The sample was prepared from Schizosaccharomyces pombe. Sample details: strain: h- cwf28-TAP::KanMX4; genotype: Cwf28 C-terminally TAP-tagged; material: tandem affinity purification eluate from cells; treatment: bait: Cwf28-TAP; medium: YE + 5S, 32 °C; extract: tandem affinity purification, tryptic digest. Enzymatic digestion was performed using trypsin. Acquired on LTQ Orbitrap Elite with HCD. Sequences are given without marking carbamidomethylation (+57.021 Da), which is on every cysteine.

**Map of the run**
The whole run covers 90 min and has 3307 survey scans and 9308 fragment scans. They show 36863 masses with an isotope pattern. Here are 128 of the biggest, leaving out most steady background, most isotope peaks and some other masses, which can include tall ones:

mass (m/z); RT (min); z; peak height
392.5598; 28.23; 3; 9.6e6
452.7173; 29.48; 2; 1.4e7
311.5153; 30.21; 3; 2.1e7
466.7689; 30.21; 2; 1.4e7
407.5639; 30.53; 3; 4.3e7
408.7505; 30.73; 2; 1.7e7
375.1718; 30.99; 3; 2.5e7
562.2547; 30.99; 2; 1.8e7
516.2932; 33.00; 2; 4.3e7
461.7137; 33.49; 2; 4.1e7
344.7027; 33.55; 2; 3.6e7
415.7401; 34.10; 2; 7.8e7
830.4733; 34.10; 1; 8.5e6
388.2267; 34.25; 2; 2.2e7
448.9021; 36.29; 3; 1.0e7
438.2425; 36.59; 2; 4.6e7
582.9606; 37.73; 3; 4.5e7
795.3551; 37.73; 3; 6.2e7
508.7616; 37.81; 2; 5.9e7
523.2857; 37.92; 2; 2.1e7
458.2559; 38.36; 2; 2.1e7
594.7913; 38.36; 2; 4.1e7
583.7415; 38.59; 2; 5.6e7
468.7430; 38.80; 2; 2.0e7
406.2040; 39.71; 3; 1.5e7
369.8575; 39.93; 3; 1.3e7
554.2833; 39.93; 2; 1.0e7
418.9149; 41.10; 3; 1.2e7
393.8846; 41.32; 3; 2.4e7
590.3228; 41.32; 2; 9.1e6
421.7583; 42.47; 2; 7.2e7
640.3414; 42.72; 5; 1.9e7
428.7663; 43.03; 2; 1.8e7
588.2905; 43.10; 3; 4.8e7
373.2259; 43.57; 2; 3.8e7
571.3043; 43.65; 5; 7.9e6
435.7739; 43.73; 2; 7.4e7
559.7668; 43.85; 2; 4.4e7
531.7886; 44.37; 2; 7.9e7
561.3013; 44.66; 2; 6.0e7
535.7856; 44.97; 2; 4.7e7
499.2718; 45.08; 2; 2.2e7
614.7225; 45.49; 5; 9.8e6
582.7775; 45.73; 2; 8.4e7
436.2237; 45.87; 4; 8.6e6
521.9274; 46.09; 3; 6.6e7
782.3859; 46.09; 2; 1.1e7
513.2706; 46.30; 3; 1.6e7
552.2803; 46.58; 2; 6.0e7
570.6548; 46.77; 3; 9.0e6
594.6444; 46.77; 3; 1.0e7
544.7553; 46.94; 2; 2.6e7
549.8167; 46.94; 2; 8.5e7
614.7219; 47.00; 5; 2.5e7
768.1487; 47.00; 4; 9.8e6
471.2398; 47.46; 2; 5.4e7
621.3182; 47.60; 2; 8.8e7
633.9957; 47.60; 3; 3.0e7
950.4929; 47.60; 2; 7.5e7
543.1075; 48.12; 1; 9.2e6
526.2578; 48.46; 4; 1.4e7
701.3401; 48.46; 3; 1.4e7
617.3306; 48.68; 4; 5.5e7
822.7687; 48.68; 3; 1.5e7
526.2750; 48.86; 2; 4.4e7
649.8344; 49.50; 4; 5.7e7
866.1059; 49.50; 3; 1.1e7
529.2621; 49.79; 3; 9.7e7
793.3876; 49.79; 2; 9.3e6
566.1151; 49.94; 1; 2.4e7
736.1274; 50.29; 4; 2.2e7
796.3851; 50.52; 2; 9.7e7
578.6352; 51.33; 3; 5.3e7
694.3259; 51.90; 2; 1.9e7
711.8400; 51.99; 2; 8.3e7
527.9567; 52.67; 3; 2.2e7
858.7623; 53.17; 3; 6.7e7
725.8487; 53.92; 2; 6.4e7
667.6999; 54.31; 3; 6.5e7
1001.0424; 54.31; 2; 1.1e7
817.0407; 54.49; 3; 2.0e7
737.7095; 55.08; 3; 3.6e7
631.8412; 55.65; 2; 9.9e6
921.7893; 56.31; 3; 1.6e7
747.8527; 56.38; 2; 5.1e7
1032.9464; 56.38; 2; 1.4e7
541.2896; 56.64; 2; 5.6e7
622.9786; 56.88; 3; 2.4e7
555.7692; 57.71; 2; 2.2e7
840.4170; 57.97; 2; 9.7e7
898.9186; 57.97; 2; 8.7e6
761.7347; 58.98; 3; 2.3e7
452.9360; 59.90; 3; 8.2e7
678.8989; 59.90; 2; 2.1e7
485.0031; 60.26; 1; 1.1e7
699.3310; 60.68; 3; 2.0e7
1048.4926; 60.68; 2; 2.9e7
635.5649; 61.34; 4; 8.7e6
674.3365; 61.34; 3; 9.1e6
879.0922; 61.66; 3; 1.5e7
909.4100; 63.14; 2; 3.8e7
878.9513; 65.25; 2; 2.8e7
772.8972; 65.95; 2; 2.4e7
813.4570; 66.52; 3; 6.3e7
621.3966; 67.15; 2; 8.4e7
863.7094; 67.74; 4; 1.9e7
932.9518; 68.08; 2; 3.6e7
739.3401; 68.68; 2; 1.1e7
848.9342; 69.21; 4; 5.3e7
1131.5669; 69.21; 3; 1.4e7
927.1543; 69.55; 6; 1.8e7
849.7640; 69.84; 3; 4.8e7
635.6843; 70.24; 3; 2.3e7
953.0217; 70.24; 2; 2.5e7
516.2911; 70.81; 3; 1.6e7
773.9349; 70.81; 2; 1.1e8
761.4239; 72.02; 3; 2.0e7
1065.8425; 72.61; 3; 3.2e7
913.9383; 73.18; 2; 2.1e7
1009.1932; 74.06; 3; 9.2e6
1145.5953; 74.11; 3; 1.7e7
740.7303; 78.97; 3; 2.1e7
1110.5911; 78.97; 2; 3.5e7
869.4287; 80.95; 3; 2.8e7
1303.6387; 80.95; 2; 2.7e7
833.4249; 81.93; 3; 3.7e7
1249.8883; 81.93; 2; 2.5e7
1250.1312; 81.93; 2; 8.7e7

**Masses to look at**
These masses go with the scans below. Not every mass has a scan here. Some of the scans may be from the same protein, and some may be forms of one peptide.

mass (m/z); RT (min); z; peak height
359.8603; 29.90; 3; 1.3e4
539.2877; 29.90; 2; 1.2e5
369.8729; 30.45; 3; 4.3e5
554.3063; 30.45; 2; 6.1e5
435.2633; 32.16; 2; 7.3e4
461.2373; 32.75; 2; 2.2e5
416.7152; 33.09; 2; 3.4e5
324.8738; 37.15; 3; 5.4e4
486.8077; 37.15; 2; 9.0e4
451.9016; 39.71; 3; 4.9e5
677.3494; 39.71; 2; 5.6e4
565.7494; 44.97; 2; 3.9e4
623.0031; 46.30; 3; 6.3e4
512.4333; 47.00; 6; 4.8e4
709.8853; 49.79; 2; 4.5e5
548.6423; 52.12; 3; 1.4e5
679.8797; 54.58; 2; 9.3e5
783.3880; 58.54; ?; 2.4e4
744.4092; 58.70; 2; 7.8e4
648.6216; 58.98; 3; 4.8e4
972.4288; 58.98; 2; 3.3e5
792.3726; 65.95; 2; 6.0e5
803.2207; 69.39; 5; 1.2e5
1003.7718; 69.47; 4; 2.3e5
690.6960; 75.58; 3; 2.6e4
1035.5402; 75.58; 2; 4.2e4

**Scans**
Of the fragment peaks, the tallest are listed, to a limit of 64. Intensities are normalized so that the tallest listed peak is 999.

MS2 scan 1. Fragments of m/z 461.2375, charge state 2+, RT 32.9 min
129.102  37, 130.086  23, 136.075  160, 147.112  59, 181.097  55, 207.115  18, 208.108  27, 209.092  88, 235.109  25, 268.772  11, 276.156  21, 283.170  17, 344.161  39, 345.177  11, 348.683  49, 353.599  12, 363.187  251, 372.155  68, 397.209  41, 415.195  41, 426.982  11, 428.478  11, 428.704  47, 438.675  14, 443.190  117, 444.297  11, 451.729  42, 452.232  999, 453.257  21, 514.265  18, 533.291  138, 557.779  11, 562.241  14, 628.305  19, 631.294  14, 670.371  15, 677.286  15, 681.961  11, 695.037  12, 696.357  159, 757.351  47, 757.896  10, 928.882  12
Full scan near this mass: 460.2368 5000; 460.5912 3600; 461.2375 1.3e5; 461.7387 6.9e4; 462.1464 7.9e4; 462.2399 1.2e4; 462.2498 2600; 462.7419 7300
Assignments: [(147.112, "y1 +K"), (276.156, "y2 +E"), (363.187, "y3 +S"), (533.291, "y5 +AV"), (696.357, "y6 +Y"), (348.683, "y6++"), (397.209, "y7++ +P"), (129.102, "y1-H2O"), (130.086, "y1-NH3"), (345.177, "y3-H2O"), (208.108, "b2-H2O"), (209.092, "b2-NH3"), (372.155, "b3-NH3"), (443.190, "b4-NH3"), (628.305, "b6-H2O"), (757.351, "b7-H2O"), (452.232, "p-H2O++"), (207.115, "YA-CO internal"), (235.109, "YA internal"), (136.075, "immonium Y")]
Peptide candidates:
* QPYAVSEK, very high, 99%

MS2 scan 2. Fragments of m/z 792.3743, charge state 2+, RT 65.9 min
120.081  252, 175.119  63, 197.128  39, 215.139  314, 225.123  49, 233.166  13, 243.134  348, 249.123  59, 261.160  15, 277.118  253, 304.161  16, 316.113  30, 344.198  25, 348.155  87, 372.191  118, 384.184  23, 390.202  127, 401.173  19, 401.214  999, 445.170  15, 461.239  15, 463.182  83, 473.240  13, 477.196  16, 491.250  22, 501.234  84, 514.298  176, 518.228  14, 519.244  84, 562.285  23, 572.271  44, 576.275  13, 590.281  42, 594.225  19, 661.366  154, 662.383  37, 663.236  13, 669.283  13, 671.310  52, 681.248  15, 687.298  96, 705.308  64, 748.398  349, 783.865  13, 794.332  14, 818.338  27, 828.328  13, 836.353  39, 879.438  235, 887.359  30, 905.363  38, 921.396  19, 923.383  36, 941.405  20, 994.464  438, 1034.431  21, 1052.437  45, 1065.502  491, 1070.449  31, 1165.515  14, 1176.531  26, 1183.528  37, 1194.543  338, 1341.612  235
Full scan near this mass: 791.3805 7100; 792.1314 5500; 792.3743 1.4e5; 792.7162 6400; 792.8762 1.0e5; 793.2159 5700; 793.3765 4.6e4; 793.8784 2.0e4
Assignments: [(175.119, "y1 +R"), (304.161, "y2 +E"), (401.214, "y3 +P"), (514.298, "y4 +I"), (661.366, "y5 +F"), (748.398, "y6 +S"), (879.438, "y7 +M"), (994.464, "y8 +D"), (1065.502, "y9 +A"), (1194.543, "y10 +E"), (1341.612, "y11 +F"), (671.310, "y11++"), (243.134, "b2 +EL"), (390.202, "b3 +F"), (519.244, "b4 +E"), (590.281, "b5 +A"), (705.308, "b6 +D"), (836.353, "b7 +M"), (923.383, "b8 +S"), (1070.449, "b9 +F"), (1183.528, "b10 +I"), (384.184, "y3-NH3"), (1176.531, "y10-H2O"), (225.123, "b2-H2O"), (372.191, "b3-H2O"), (501.234, "b4-H2O"), (572.271, "b5-H2O"), (687.298, "b6-H2O"), (818.338, "b7-H2O"), (905.363, "b8-H2O"), (1052.437, "b9-H2O"), (1165.515, "b10-H2O"), (215.139, "a2"), (491.250, "a4"), (562.285, "a5"), (783.865, "p-NH3++"), (233.166, "LF-CO internal"), (249.123, "FE-CO internal"), (261.160, "LF internal"), (277.118, "FE internal"), (316.113, "EAD internal"), (348.155, "FEA internal"), (461.239, "LFEA internal"), (463.182, "FEAD internal"), (120.081, "immonium F")]
Peptide candidates:
* ELFEADMSFIPER, very high, 99%

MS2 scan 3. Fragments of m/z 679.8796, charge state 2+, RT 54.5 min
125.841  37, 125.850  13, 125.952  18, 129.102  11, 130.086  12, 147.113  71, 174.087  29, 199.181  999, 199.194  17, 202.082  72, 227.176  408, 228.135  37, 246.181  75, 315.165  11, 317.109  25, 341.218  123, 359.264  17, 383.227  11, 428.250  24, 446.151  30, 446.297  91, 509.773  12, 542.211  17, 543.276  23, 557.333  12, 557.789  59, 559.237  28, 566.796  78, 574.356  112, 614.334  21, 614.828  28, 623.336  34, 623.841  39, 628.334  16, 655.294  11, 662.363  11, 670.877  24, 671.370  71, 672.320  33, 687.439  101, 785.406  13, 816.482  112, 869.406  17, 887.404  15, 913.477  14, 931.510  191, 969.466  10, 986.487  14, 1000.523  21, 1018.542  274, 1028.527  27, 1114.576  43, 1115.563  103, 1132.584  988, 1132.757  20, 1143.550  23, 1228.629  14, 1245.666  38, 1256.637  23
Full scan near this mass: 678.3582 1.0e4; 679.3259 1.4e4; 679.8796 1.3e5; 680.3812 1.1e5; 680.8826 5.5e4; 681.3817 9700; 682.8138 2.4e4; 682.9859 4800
Assignments: [(147.113, "y1 +K"), (246.181, "y2 +V"), (359.264, "y3 +I"), (446.297, "y4 +S"), (574.356, "y5 +Q"), (687.439, "y6 +I"), (816.482, "y7 +E"), (931.510, "y8 +D"), (1018.542, "y9 +S"), (509.773, "y9++"), (1132.584, "y10 +N"), (566.796, "y10++"), (1245.666, "y11 +I"), (623.336, "y11++"), (227.176, "b2 +LI"), (341.218, "b3 +N"), (428.250, "b4 +S"), (543.276, "b5 +D"), (672.320, "b6 +E"), (785.406, "b7 +I"), (129.102, "y1-H2O"), (130.086, "y1-NH3"), (557.333, "y5-NH3"), (1000.523, "y9-H2O"), (1114.576, "y10-H2O"), (1115.563, "y10-NH3"), (557.789, "y10-H2O++"), (614.334, "y11-H2O++"), (614.828, "y11-NH3++"), (655.294, "b6-NH3"), (199.181, "a2"), (670.877, "p-H2O++"), (671.370, "p-NH3++"), (174.087, "NS-CO internal"), (202.082, "NS internal"), (228.135, "IN internal"), (315.165, "INS internal"), (317.109, "NSD internal"), (446.151, "NSDE internal"), (623.841, "y11++ iso1")]
Peptide candidates:
* LINSDEIQSIVK, very high, 99%

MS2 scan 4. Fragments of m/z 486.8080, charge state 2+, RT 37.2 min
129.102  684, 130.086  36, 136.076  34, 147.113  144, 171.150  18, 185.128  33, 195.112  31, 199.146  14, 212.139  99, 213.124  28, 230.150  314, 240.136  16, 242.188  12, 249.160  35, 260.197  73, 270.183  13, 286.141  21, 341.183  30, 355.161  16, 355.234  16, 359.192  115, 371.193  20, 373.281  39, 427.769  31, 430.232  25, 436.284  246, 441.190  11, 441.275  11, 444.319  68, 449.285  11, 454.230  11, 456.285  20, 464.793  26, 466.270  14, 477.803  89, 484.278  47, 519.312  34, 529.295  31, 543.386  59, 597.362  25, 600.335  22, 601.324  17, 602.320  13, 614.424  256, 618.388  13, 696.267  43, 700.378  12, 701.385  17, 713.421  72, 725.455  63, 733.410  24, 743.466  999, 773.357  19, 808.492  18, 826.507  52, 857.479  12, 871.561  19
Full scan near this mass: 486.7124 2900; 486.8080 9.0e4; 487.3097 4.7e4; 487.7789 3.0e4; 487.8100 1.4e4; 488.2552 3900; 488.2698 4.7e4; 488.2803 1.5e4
Assignments: [(147.113, "y1 +K"), (260.197, "y2 +L"), (373.281, "y3 +L"), (444.319, "y4 +A"), (543.386, "y5 +V"), (614.424, "y6 +A"), (743.466, "y7 +E"), (871.561, "y8 +K"), (436.284, "y8++"), (230.150, "b2 +TK"), (359.192, "b3 +E"), (430.232, "b4 +A"), (529.295, "b5 +V"), (600.335, "b6 +A"), (713.421, "b7 +L"), (826.507, "b8 +L"), (129.102, "y1-H2O"), (130.086, "y1-NH3"), (242.188, "y2-H2O"), (725.455, "y7-H2O"), (427.769, "y8-NH3++"), (212.139, "b2-H2O"), (213.124, "b2-NH3"), (341.183, "b3-H2O"), (808.492, "b8-H2O"), (477.803, "p-H2O++"), (185.128, "AL internal"), (355.234, "AVAL internal"), (371.193, "EAVA internal")]
Peptide candidates:
* TKEAVALLK, very high, 99%

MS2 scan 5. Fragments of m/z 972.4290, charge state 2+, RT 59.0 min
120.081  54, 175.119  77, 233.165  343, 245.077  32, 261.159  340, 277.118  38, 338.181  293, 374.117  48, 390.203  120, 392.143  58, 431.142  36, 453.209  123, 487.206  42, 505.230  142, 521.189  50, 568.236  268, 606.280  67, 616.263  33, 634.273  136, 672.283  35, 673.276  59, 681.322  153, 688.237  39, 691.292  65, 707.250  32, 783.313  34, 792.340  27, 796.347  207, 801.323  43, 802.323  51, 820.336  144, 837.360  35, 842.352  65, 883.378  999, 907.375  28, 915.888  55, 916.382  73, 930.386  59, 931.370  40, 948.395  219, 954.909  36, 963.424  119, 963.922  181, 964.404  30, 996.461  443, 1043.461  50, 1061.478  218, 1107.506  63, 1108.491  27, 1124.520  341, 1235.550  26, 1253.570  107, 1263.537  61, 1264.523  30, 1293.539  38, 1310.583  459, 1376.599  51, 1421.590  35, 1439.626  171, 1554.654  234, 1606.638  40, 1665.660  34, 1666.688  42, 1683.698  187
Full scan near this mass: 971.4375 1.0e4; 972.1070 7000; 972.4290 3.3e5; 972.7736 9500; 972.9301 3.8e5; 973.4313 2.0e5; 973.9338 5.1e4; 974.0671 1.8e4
Assignments: [(175.119, "y1 +R"), (338.181, "y2 +Y"), (453.209, "y3 +D"), (568.236, "y4 +D"), (681.322, "y5 +I"), (796.347, "y6 +D"), (883.378, "y7 +S"), (996.461, "y8 +I"), (1124.520, "y9 +Q"), (1253.570, "y10 +E"), (1310.583, "y11 +G"), (1439.626, "y12 +E"), (1554.654, "y13 +D"), (1683.698, "y14 +E"), (842.352, "y14++"), (915.888, "y15++ +F"), (261.159, "b2 +LF"), (390.203, "b3 +E"), (505.230, "b4 +D"), (634.273, "b5 +E"), (691.292, "b6 +G"), (820.336, "b7 +E"), (948.395, "b8 +Q"), (1061.478, "b9 +I"), (1263.537, "b11 +SD"), (1235.550, "y10-H2O"), (907.375, "y15-NH3++"), (616.263, "b5-H2O"), (673.276, "b6-H2O"), (802.323, "b7-H2O"), (930.386, "b8-H2O"), (931.370, "b8-NH3"), (1043.461, "b9-H2O"), (233.165, "a2"), (606.280, "a5"), (792.340, "a7"), (963.424, "p-H2O++"), (963.922, "p-NH3++"), (245.077, "ED internal"), (277.118, "FE internal"), (374.117, "EDE internal"), (392.143, "FED internal"), (431.142, "EDEG internal"), (521.189, "FEDE internal"), (120.081, "immonium F"), (916.382, "y15++ iso1")]
Peptide candidates:
* LFEDEGEQISDIDDYR, very high, 99%

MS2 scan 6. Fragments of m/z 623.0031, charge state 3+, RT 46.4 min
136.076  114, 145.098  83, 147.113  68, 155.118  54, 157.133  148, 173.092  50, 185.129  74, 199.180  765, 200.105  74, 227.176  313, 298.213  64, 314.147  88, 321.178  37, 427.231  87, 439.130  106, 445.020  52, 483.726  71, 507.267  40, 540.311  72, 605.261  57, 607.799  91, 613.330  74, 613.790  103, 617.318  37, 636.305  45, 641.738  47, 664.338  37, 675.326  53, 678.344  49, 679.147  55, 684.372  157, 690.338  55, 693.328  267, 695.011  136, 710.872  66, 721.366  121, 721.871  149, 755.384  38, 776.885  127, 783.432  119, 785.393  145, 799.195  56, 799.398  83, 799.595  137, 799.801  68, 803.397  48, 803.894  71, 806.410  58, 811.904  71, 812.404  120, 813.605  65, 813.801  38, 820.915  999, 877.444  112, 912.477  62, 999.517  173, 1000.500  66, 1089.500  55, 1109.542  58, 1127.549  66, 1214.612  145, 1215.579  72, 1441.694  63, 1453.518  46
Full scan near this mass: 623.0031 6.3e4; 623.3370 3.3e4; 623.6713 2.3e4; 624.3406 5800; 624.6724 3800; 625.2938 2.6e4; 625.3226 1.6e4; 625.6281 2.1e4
Assignments: [(147.113, "y1 +K"), (613.330, "y5"), (684.372, "y6 +A"), (783.432, "y7 +V"), (912.477, "y8 +E"), (999.517, "y9 +S"), (1127.549, "y10 +Q"), (1214.612, "y11 +S"), (607.799, "y11++"), (664.338, "y12++ +L"), (721.366, "y13++ +N"), (785.393, "y14++ +Q"), (820.915, "y15++ +A"), (877.444, "y16++ +I"), (227.176, "b2 +LI"), (298.213, "b3 +A"), (540.311, "b5 +QN"), (1109.542, "y10-H2O"), (776.885, "y14-NH3++"), (811.904, "y15-H2O++"), (812.404, "y15-NH3++"), (199.180, "a2"), (617.318, "p-NH3+++"), (157.133, "IA-CO internal"), (185.129, "IA internal"), (200.105, "AQ internal"), (314.147, "AQN internal"), (427.231, "IAQN internal"), (721.871, "y13++ iso1")]
Peptide candidates:
* LIAQNLSQSEVASHIEK, very high, 99%

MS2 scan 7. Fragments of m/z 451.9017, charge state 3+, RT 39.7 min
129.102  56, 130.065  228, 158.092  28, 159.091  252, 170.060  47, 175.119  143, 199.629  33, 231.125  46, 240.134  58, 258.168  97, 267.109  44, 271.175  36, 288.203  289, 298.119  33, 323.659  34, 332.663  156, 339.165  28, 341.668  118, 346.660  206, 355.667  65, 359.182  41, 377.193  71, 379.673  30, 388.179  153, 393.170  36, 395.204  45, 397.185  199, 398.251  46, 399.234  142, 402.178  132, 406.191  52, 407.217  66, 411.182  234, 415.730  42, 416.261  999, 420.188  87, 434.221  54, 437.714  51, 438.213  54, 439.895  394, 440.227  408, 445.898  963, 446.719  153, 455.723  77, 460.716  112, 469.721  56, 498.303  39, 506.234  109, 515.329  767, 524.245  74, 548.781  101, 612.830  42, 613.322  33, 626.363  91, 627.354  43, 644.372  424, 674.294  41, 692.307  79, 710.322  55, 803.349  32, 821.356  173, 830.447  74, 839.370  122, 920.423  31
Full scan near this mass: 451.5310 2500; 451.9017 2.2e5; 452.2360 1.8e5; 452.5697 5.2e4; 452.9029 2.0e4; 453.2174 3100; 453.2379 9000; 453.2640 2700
Assignments: [(175.119, "y1 +R"), (288.203, "y2 +I"), (416.261, "y3 +Q"), (515.329, "y4 +V"), (258.168, "y4++"), (644.372, "y5 +E"), (830.447, "y6 +W"), (415.730, "y6++"), (548.781, "y8++ +HE"), (612.830, "y9++ +K"), (395.204, "b3 +EKH"), (524.245, "b4 +E"), (710.322, "b5 +W"), (355.667, "b5++"), (839.370, "b6 +E"), (420.188, "b6++"), (469.721, "b7++ +V"), (158.092, "y1-NH3"), (271.175, "y2-NH3"), (398.251, "y3-H2O"), (399.234, "y3-NH3"), (498.303, "y4-NH3"), (626.363, "y5-H2O"), (407.217, "y6-NH3++"), (240.134, "b2-H2O"), (377.193, "b3-H2O"), (506.234, "b4-H2O"), (346.660, "b5-H2O++"), (821.356, "b6-H2O"), (411.182, "b6-H2O++"), (920.423, "b7-H2O"), (460.716, "b7-H2O++"), (445.898, "p-H2O+++"), (267.109, "HE internal"), (159.091, "immonium W")]
Peptide candidates:
* EKHEWEVQIR, very high, 99%

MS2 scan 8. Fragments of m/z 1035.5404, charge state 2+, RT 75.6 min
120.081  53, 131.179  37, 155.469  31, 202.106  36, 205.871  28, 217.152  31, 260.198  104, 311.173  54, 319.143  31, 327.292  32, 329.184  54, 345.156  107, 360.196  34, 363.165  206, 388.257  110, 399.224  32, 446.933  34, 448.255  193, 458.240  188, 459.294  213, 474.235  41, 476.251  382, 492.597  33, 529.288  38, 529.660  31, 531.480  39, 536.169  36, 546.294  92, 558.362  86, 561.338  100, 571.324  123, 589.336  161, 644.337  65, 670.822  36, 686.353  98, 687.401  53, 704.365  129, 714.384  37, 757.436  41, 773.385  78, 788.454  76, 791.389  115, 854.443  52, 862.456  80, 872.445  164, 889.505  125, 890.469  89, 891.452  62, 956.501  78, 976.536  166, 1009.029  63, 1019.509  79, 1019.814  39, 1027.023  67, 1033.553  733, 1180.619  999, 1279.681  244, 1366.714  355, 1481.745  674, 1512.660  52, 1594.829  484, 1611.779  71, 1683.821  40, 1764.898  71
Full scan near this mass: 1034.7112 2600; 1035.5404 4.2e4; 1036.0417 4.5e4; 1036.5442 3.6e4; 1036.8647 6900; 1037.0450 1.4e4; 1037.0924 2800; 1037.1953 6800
Assignments: [(260.198, "y2 +LK"), (388.257, "y3 +Q"), (459.294, "y4 +A"), (558.362, "y5 +V"), (687.401, "y6 +E"), (788.454, "y7 +T"), (889.505, "y8 +T"), (976.536, "y9 +S"), (1033.553, "y10 +G"), (1180.619, "y11 +F"), (1279.681, "y12 +V"), (1366.714, "y13 +S"), (1481.745, "y14 +D"), (1594.829, "y15 +L"), (956.501, "y18++ +FGL"), (363.165, "b4"), (476.251, "b5 +L"), (589.336, "b6 +L"), (704.365, "b7 +D"), (791.389, "b8 +S"), (890.469, "b9 +V"), (1611.779, "b16"), (345.156, "b4-H2O"), (458.240, "b5-H2O"), (571.324, "b6-H2O"), (686.353, "b7-H2O"), (773.385, "b8-H2O"), (872.445, "b9-H2O"), (1019.509, "b10-H2O"), (448.255, "a5"), (561.338, "a6"), (1027.023, "p-NH3++"), (399.224, "GLLD internal"), (120.081, "immonium F")]
Peptide candidates:
* SAFGLLDSVFGSTTEVAQLK, very high, 99%

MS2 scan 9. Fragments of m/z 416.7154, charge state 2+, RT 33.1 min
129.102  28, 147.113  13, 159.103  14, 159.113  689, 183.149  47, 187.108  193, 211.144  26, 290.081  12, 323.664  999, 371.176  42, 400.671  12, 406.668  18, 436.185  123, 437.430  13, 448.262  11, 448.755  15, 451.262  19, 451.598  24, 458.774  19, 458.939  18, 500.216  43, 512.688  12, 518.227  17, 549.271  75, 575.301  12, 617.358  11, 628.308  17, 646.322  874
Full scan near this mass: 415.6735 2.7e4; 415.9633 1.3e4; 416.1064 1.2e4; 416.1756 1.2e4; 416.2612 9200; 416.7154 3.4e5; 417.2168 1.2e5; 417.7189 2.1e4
Assignments: [(147.113, "y1 +K"), (436.185, "y3 +CE"), (549.271, "y4 +I"), (646.322, "y5 +P"), (323.664, "y5++"), (187.108, "b2 +SV"), (129.102, "y1-H2O"), (628.308, "y5-H2O"), (159.113, "a2"), (183.149, "PI-CO internal"), (211.144, "PI internal"), (290.081, "CE internal"), (371.176, "PIC internal"), (500.216, "PICE internal")]
Peptide candidates:
* SVPICEK, high, 90%

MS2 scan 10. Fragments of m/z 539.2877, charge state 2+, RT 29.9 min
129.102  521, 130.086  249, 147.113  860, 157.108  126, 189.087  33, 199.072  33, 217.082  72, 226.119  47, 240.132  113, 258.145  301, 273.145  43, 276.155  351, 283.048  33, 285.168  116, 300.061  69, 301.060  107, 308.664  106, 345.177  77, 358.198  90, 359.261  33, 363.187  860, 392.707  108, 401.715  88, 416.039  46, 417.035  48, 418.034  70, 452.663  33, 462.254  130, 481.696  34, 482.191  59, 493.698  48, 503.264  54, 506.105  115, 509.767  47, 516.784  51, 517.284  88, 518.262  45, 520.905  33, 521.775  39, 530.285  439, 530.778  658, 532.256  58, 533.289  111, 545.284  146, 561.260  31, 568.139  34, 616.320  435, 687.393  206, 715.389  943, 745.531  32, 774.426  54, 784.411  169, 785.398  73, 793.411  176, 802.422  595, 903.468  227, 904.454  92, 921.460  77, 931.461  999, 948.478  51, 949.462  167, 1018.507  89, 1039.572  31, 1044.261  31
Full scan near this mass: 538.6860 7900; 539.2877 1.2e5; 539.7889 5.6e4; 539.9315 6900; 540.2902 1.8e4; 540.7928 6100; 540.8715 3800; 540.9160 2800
Compared with scan 1, the neutral mass is about 156.10 Da heavier. The peaks in common include that scan's y1, y2, y3 and y5.
Assignments: [(147.113, "y1 +K"), (276.155, "y2 +E"), (363.187, "y3 +S"), (462.254, "y4 +V"), (533.289, "y5 +A"), (793.411, "y7 +PY"), (921.460, "y8 +Q"), (285.168, "b2 +RQ"), (545.284, "b4 +PY"), (273.145, "b4++"), (616.320, "b5 +A"), (308.664, "b5++"), (715.389, "b6 +V"), (358.198, "b6++"), (802.422, "b7 +S"), (401.715, "b7++"), (931.461, "b8 +E"), (129.102, "y1-H2O"), (130.086, "y1-NH3"), (258.145, "y2-H2O"), (345.177, "y3-H2O"), (784.411, "b7-H2O"), (785.398, "b7-NH3"), (392.707, "b7-H2O++"), (687.393, "a6"), (774.426, "a7"), (903.468, "a8"), (530.285, "p-H2O++"), (530.778, "p-NH3++"), (189.087, "SE-CO internal"), (199.072, "SE-H2O internal"), (217.082, "SE internal"), (226.119, "QP internal"), (518.262, "PYAVS internal")]
Peptide candidates:
* RQPYAVSEK, very high, 99%

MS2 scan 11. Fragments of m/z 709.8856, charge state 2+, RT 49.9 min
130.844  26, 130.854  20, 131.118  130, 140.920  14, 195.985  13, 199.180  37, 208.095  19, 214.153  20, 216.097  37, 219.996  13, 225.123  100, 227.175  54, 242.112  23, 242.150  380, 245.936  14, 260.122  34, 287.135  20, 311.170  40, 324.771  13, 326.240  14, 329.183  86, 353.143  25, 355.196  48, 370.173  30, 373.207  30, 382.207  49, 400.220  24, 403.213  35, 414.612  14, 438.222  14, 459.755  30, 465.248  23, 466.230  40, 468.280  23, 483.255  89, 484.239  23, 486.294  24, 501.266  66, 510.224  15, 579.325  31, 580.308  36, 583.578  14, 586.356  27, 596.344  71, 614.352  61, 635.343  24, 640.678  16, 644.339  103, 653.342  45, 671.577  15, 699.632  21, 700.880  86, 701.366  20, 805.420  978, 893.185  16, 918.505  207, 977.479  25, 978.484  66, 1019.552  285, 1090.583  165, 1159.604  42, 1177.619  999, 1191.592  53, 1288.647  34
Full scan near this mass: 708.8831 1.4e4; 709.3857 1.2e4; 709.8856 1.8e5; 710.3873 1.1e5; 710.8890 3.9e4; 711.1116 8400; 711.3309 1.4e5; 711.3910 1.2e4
Assignments: [(579.325, "y4"), (805.420, "y6 +PE"), (403.213, "y6++"), (918.505, "y7 +L"), (459.755, "y7++"), (1019.552, "y8 +T"), (1090.583, "y9 +A"), (1177.619, "y10 +S"), (653.342, "y11++ +Q"), (242.150, "b2 +IQ"), (329.183, "b3 +S"), (400.220, "b4 +A"), (501.266, "b5 +T"), (614.352, "b6 +L"), (1159.604, "y10-H2O"), (580.308, "y10-H2O++"), (1288.647, "y11-NH3"), (644.339, "y11-H2O++"), (225.123, "b2-NH3"), (311.170, "b3-H2O"), (382.207, "b4-H2O"), (483.255, "b5-H2O"), (484.239, "b5-NH3"), (596.344, "b6-H2O"), (214.153, "a2"), (586.356, "a6"), (700.880, "p-H2O++"), (701.366, "p-NH3++"), (216.097, "QS internal"), (242.112, "SAT-H2O internal"), (260.122, "SAT internal"), (287.135, "QSA internal"), (373.207, "SATL internal")]
Peptide candidates:
* IQSATLPEYQIR, very high, 99%

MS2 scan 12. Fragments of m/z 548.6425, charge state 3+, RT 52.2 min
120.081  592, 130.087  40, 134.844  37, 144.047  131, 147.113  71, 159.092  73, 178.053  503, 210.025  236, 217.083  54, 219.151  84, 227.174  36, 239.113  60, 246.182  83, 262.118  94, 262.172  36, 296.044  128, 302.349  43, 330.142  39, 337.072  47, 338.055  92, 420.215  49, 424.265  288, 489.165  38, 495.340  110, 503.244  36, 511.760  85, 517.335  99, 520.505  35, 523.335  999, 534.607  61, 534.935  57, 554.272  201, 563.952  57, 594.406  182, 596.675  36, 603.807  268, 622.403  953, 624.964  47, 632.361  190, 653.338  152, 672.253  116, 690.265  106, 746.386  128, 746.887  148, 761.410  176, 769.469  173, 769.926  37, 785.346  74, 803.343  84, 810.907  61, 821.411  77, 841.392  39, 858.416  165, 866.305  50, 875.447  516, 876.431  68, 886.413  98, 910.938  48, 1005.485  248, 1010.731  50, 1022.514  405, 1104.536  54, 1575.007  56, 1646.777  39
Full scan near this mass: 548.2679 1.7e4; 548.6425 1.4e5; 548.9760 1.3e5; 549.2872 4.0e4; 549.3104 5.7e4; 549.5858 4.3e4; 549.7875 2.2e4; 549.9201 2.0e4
Assignments: [(147.113, "y1 +K"), (246.182, "y2 +V"), (517.335, "y5 +TGI"), (632.361, "y6 +D"), (761.410, "y7 +E"), (875.447, "y8 +N"), (1022.514, "y9 +F"), (511.760, "y9++"), (424.265, "b4"), (523.335, "b5 +V"), (262.172, "b5++"), (622.403, "b6 +V"), (769.469, "b7 +F"), (130.087, "y1-NH3"), (858.416, "y8-NH3"), (1005.485, "y9-NH3"), (503.244, "y9-NH3++"), (495.340, "a5"), (594.406, "a6"), (217.083, "DT internal"), (262.118, "FN internal"), (120.081, "immonium F")]
Peptide candidates:
* RGPLVVFNEDTGIVK, very high, 99%

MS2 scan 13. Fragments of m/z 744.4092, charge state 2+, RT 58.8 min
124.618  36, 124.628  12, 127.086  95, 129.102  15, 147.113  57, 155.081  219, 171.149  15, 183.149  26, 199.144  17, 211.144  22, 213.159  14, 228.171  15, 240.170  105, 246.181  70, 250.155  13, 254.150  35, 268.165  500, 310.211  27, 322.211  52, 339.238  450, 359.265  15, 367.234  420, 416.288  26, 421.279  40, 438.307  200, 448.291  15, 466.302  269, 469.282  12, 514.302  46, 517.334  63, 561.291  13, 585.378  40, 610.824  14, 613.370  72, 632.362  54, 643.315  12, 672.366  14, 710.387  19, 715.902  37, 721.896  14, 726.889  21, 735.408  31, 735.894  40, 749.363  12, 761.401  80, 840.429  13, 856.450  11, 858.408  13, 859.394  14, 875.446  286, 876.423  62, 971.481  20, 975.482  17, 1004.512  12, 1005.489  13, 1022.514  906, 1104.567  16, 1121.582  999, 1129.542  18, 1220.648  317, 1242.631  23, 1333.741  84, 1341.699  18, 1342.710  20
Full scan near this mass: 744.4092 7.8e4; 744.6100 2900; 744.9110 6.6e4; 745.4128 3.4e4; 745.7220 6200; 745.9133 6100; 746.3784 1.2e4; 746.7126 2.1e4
Against scan 12, this peptide measures about 156.10 Da lighter. Shared peaks include that scan's y1, y2, y5, y6, y7, y8 and y9. Shifted by that mass: that scan's b4 to 268.165 (b3 here), b5 to 367.234 (b4 here), b6 to 466.302 (b5 here), b7 to 613.370 (b6 here).
Assignments: [(147.113, "y1 +K"), (246.181, "y2 +V"), (359.265, "y3 +I"), (416.288, "y4 +G"), (517.334, "y5 +T"), (632.362, "y6 +D"), (761.401, "y7 +E"), (875.446, "y8 +N"), (1022.514, "y9 +F"), (1121.582, "y10 +V"), (561.291, "y10++"), (1220.648, "y11 +V"), (610.824, "y11++"), (1333.741, "y12 +L"), (715.902, "y13++ +P"), (155.081, "b2 +GP"), (268.165, "b3 +L"), (367.234, "b4 +V"), (466.302, "b5 +V"), (613.370, "b6 +F"), (856.450, "b8 +NE"), (971.481, "b9 +D"), (1129.542, "b11 +TG"), (1242.631, "b12 +I"), (1341.699, "b13 +V"), (129.102, "y1-H2O"), (228.171, "y2-H2O"), (1004.512, "y9-H2O"), (1005.489, "y9-NH3"), (1104.567, "y10-NH3"), (250.155, "b3-H2O"), (448.291, "b5-H2O"), (710.387, "b7-NH3"), (127.086, "a2"), (240.170, "a3"), (339.238, "a4"), (438.307, "a5"), (585.378, "a6"), (735.408, "p-H2O++"), (735.894, "p-NH3++"), (171.149, "VV-CO internal"), (183.149, "PL-CO internal"), (199.144, "VV internal"), (211.144, "PL internal"), (213.159, "LV internal"), (310.211, "PLV internal"), (1342.710, "b13 iso1")]
Peptide candidates:
* GPLVVFNEDTGIVK, very high, 99%

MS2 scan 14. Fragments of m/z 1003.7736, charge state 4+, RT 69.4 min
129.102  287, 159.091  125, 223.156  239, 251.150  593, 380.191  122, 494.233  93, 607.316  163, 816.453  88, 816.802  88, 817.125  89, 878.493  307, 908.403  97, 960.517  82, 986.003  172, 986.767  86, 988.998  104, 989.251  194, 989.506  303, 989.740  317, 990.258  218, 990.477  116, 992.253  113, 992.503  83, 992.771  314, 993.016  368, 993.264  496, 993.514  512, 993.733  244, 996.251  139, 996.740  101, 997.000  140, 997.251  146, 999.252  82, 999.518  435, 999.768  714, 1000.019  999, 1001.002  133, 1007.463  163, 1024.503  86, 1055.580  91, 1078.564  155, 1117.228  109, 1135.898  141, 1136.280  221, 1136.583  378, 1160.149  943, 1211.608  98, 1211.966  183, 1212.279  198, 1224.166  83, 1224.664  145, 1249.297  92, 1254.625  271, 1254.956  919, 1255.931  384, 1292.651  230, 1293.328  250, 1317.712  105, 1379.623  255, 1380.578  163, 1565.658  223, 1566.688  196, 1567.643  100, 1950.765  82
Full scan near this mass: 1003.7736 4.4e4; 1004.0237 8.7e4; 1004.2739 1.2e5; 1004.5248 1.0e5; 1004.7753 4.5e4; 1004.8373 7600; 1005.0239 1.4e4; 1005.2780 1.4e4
Assignments: [(1160.149, "y20++"), (1224.166, "y21++ +K"), (816.453, "y21+++"), (878.493, "y22+++ +W"), (1078.564, "y27+++"), (1135.898, "y29+++ +GD"), (1211.608, "y31+++ +NL"), (1254.625, "y32+++ +E"), (251.150, "b2 +HL"), (380.191, "b3 +E"), (494.233, "b4 +N"), (607.316, "b5 +L"), (908.403, "b8 +GDE"), (1007.463, "b9 +V"), (1379.623, "b12 +EQD"), (1565.658, "b13 +W"), (223.156, "a2"), (999.252, "p-H2O++++"), (999.518, "p-NH3++++"), (159.091, "immonium W"), (999.768, "p-NH3++++ iso1"), (1000.019, "p-NH3++++ iso2"), (1224.664, "y21++ iso1"), (1254.956, "y32+++ iso1")]
Peptide candidates:
* HLENLGDEVEQDWKPLVIEQIPTRDDVEAILLER, high, 90%

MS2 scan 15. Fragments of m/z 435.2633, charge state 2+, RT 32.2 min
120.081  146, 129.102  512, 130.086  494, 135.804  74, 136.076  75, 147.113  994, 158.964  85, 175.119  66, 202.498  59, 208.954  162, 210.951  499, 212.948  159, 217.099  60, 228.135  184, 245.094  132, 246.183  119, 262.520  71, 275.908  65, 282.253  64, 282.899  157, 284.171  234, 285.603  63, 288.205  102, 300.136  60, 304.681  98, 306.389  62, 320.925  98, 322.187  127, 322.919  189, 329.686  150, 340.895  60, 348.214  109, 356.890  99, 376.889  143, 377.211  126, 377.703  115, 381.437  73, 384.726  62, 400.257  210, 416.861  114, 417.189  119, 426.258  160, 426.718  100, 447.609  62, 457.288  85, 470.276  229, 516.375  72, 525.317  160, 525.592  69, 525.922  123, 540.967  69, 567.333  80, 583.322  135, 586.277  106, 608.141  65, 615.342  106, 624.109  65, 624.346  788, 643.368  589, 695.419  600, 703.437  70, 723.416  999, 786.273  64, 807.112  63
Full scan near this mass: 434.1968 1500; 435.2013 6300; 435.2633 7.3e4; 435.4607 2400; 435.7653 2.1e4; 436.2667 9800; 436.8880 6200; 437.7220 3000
Assignments: [(147.113, "y1 +K"), (246.183, "y2 +V"), (400.257, "y4 +PG"), (470.276, "b4"), (567.333, "b5 +P"), (284.171, "b5++"), (624.346, "b6 +G"), (723.416, "b7 +V"), (129.102, "y1-H2O"), (130.086, "y1-NH3"), (695.419, "a7"), (426.258, "p-H2O++")]
Peptide candidates:
* ARELPGVK, very low, 35%

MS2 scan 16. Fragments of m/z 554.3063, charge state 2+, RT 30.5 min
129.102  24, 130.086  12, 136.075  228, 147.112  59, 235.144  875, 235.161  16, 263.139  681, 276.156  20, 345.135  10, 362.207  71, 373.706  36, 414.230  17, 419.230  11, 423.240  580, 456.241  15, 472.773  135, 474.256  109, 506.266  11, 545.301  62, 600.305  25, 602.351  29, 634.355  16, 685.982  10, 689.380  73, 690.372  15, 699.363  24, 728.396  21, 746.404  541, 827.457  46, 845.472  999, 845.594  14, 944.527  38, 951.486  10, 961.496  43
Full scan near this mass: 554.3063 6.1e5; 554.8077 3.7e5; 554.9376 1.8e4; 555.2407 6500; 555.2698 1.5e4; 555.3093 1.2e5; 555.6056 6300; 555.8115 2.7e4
Assignments: [(147.112, "y1 +K"), (276.156, "y2 +E"), (474.256, "y4 +PT"), (602.351, "y5 +K"), (689.380, "y6 +S"), (746.404, "y7 +G"), (373.706, "y7++"), (845.472, "y8 +V"), (423.240, "y8++"), (472.773, "y9++ +V"), (263.139, "b2 +YV"), (362.207, "b3 +V"), (419.230, "b4 +G"), (506.266, "b5 +S"), (634.355, "b6 +K"), (961.496, "b9 +PTE"), (129.102, "y1-H2O"), (130.086, "y1-NH3"), (456.241, "y4-H2O"), (728.396, "y7-H2O"), (827.457, "y8-H2O"), (414.230, "y8-H2O++"), (235.144, "a2"), (545.301, "p-H2O++"), (136.075, "immonium Y")]
Peptide candidates:
* YVVGSKPTEK, very high, 99%

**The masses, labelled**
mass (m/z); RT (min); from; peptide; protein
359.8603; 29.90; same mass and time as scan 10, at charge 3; RQPYAVSEK; rpl401 (or a close relative)
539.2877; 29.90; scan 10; RQPYAVSEK; rpl401 (or a close relative)
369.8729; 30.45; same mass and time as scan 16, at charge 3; YVVGSKPTEK; cwf12
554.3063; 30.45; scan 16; YVVGSKPTEK; cwf12
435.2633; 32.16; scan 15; ARELPGVK (only a guess); cwf12, if the peptide is right
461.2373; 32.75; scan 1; QPYAVSEK; rpl401 (or a close relative)
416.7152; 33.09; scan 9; SVPICEK; cwf12
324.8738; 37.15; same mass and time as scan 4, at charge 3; TKEAVALLK; rpl401 (or a close relative)
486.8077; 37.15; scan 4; TKEAVALLK; rpl401 (or a close relative)
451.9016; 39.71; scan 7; EKHEWEVQIR; cwf12
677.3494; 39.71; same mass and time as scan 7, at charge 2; EKHEWEVQIR; cwf12
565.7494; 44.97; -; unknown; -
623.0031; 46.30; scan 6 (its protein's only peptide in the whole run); LIAQNLSQSEVASHIEK; SPBPB7E8.02 (rests on one peptide)
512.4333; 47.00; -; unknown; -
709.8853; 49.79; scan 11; IQSATLPEYQIR; cwf12
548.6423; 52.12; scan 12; RGPLVVFNEDTGIVK; rpl401
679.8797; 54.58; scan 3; LINSDEIQSIVK; rpl401 (or a close relative)
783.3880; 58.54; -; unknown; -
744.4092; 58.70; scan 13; GPLVVFNEDTGIVK; rpl401
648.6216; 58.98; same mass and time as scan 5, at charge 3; LFEDEGEQISDIDDYR; cwf12
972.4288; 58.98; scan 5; LFEDEGEQISDIDDYR; cwf12
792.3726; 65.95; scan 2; ELFEADMSFIPER; cwf12
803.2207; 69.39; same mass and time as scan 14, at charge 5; HLENLGDEVEQDWKPLVIEQIPTRDDVEAILLER; cwf12
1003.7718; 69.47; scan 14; HLENLGDEVEQDWKPLVIEQIPTRDDVEAILLER; cwf12
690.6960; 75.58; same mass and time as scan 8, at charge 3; SAFGLLDSVFGSTTEVAQLK; rpl401
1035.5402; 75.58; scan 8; SAFGLLDSVFGSTTEVAQLK; rpl401

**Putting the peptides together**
- Scans 1, 3, 4, 8, 10, 12 and 13: 7 peptides of Large ribosomal subunit protein uL4B (rpl401, Q9P784). These scans cover residues 49-57, 164-172, 205-219, 255-274 and 292-303 of its 363 residues. 4 of the peptides could also come from a close relative.
- Scans 2, 5, 7, 9, 11, 14 and 16: 7 peptides of Pre-mRNA-splicing factor cwf12 (cwf12, O74370). These scans cover residues 6-15, 25-31, 47-58, 70-79, 93-108, 121-133 and 174-207 of its 217 residues. Scan 15 may belong here too.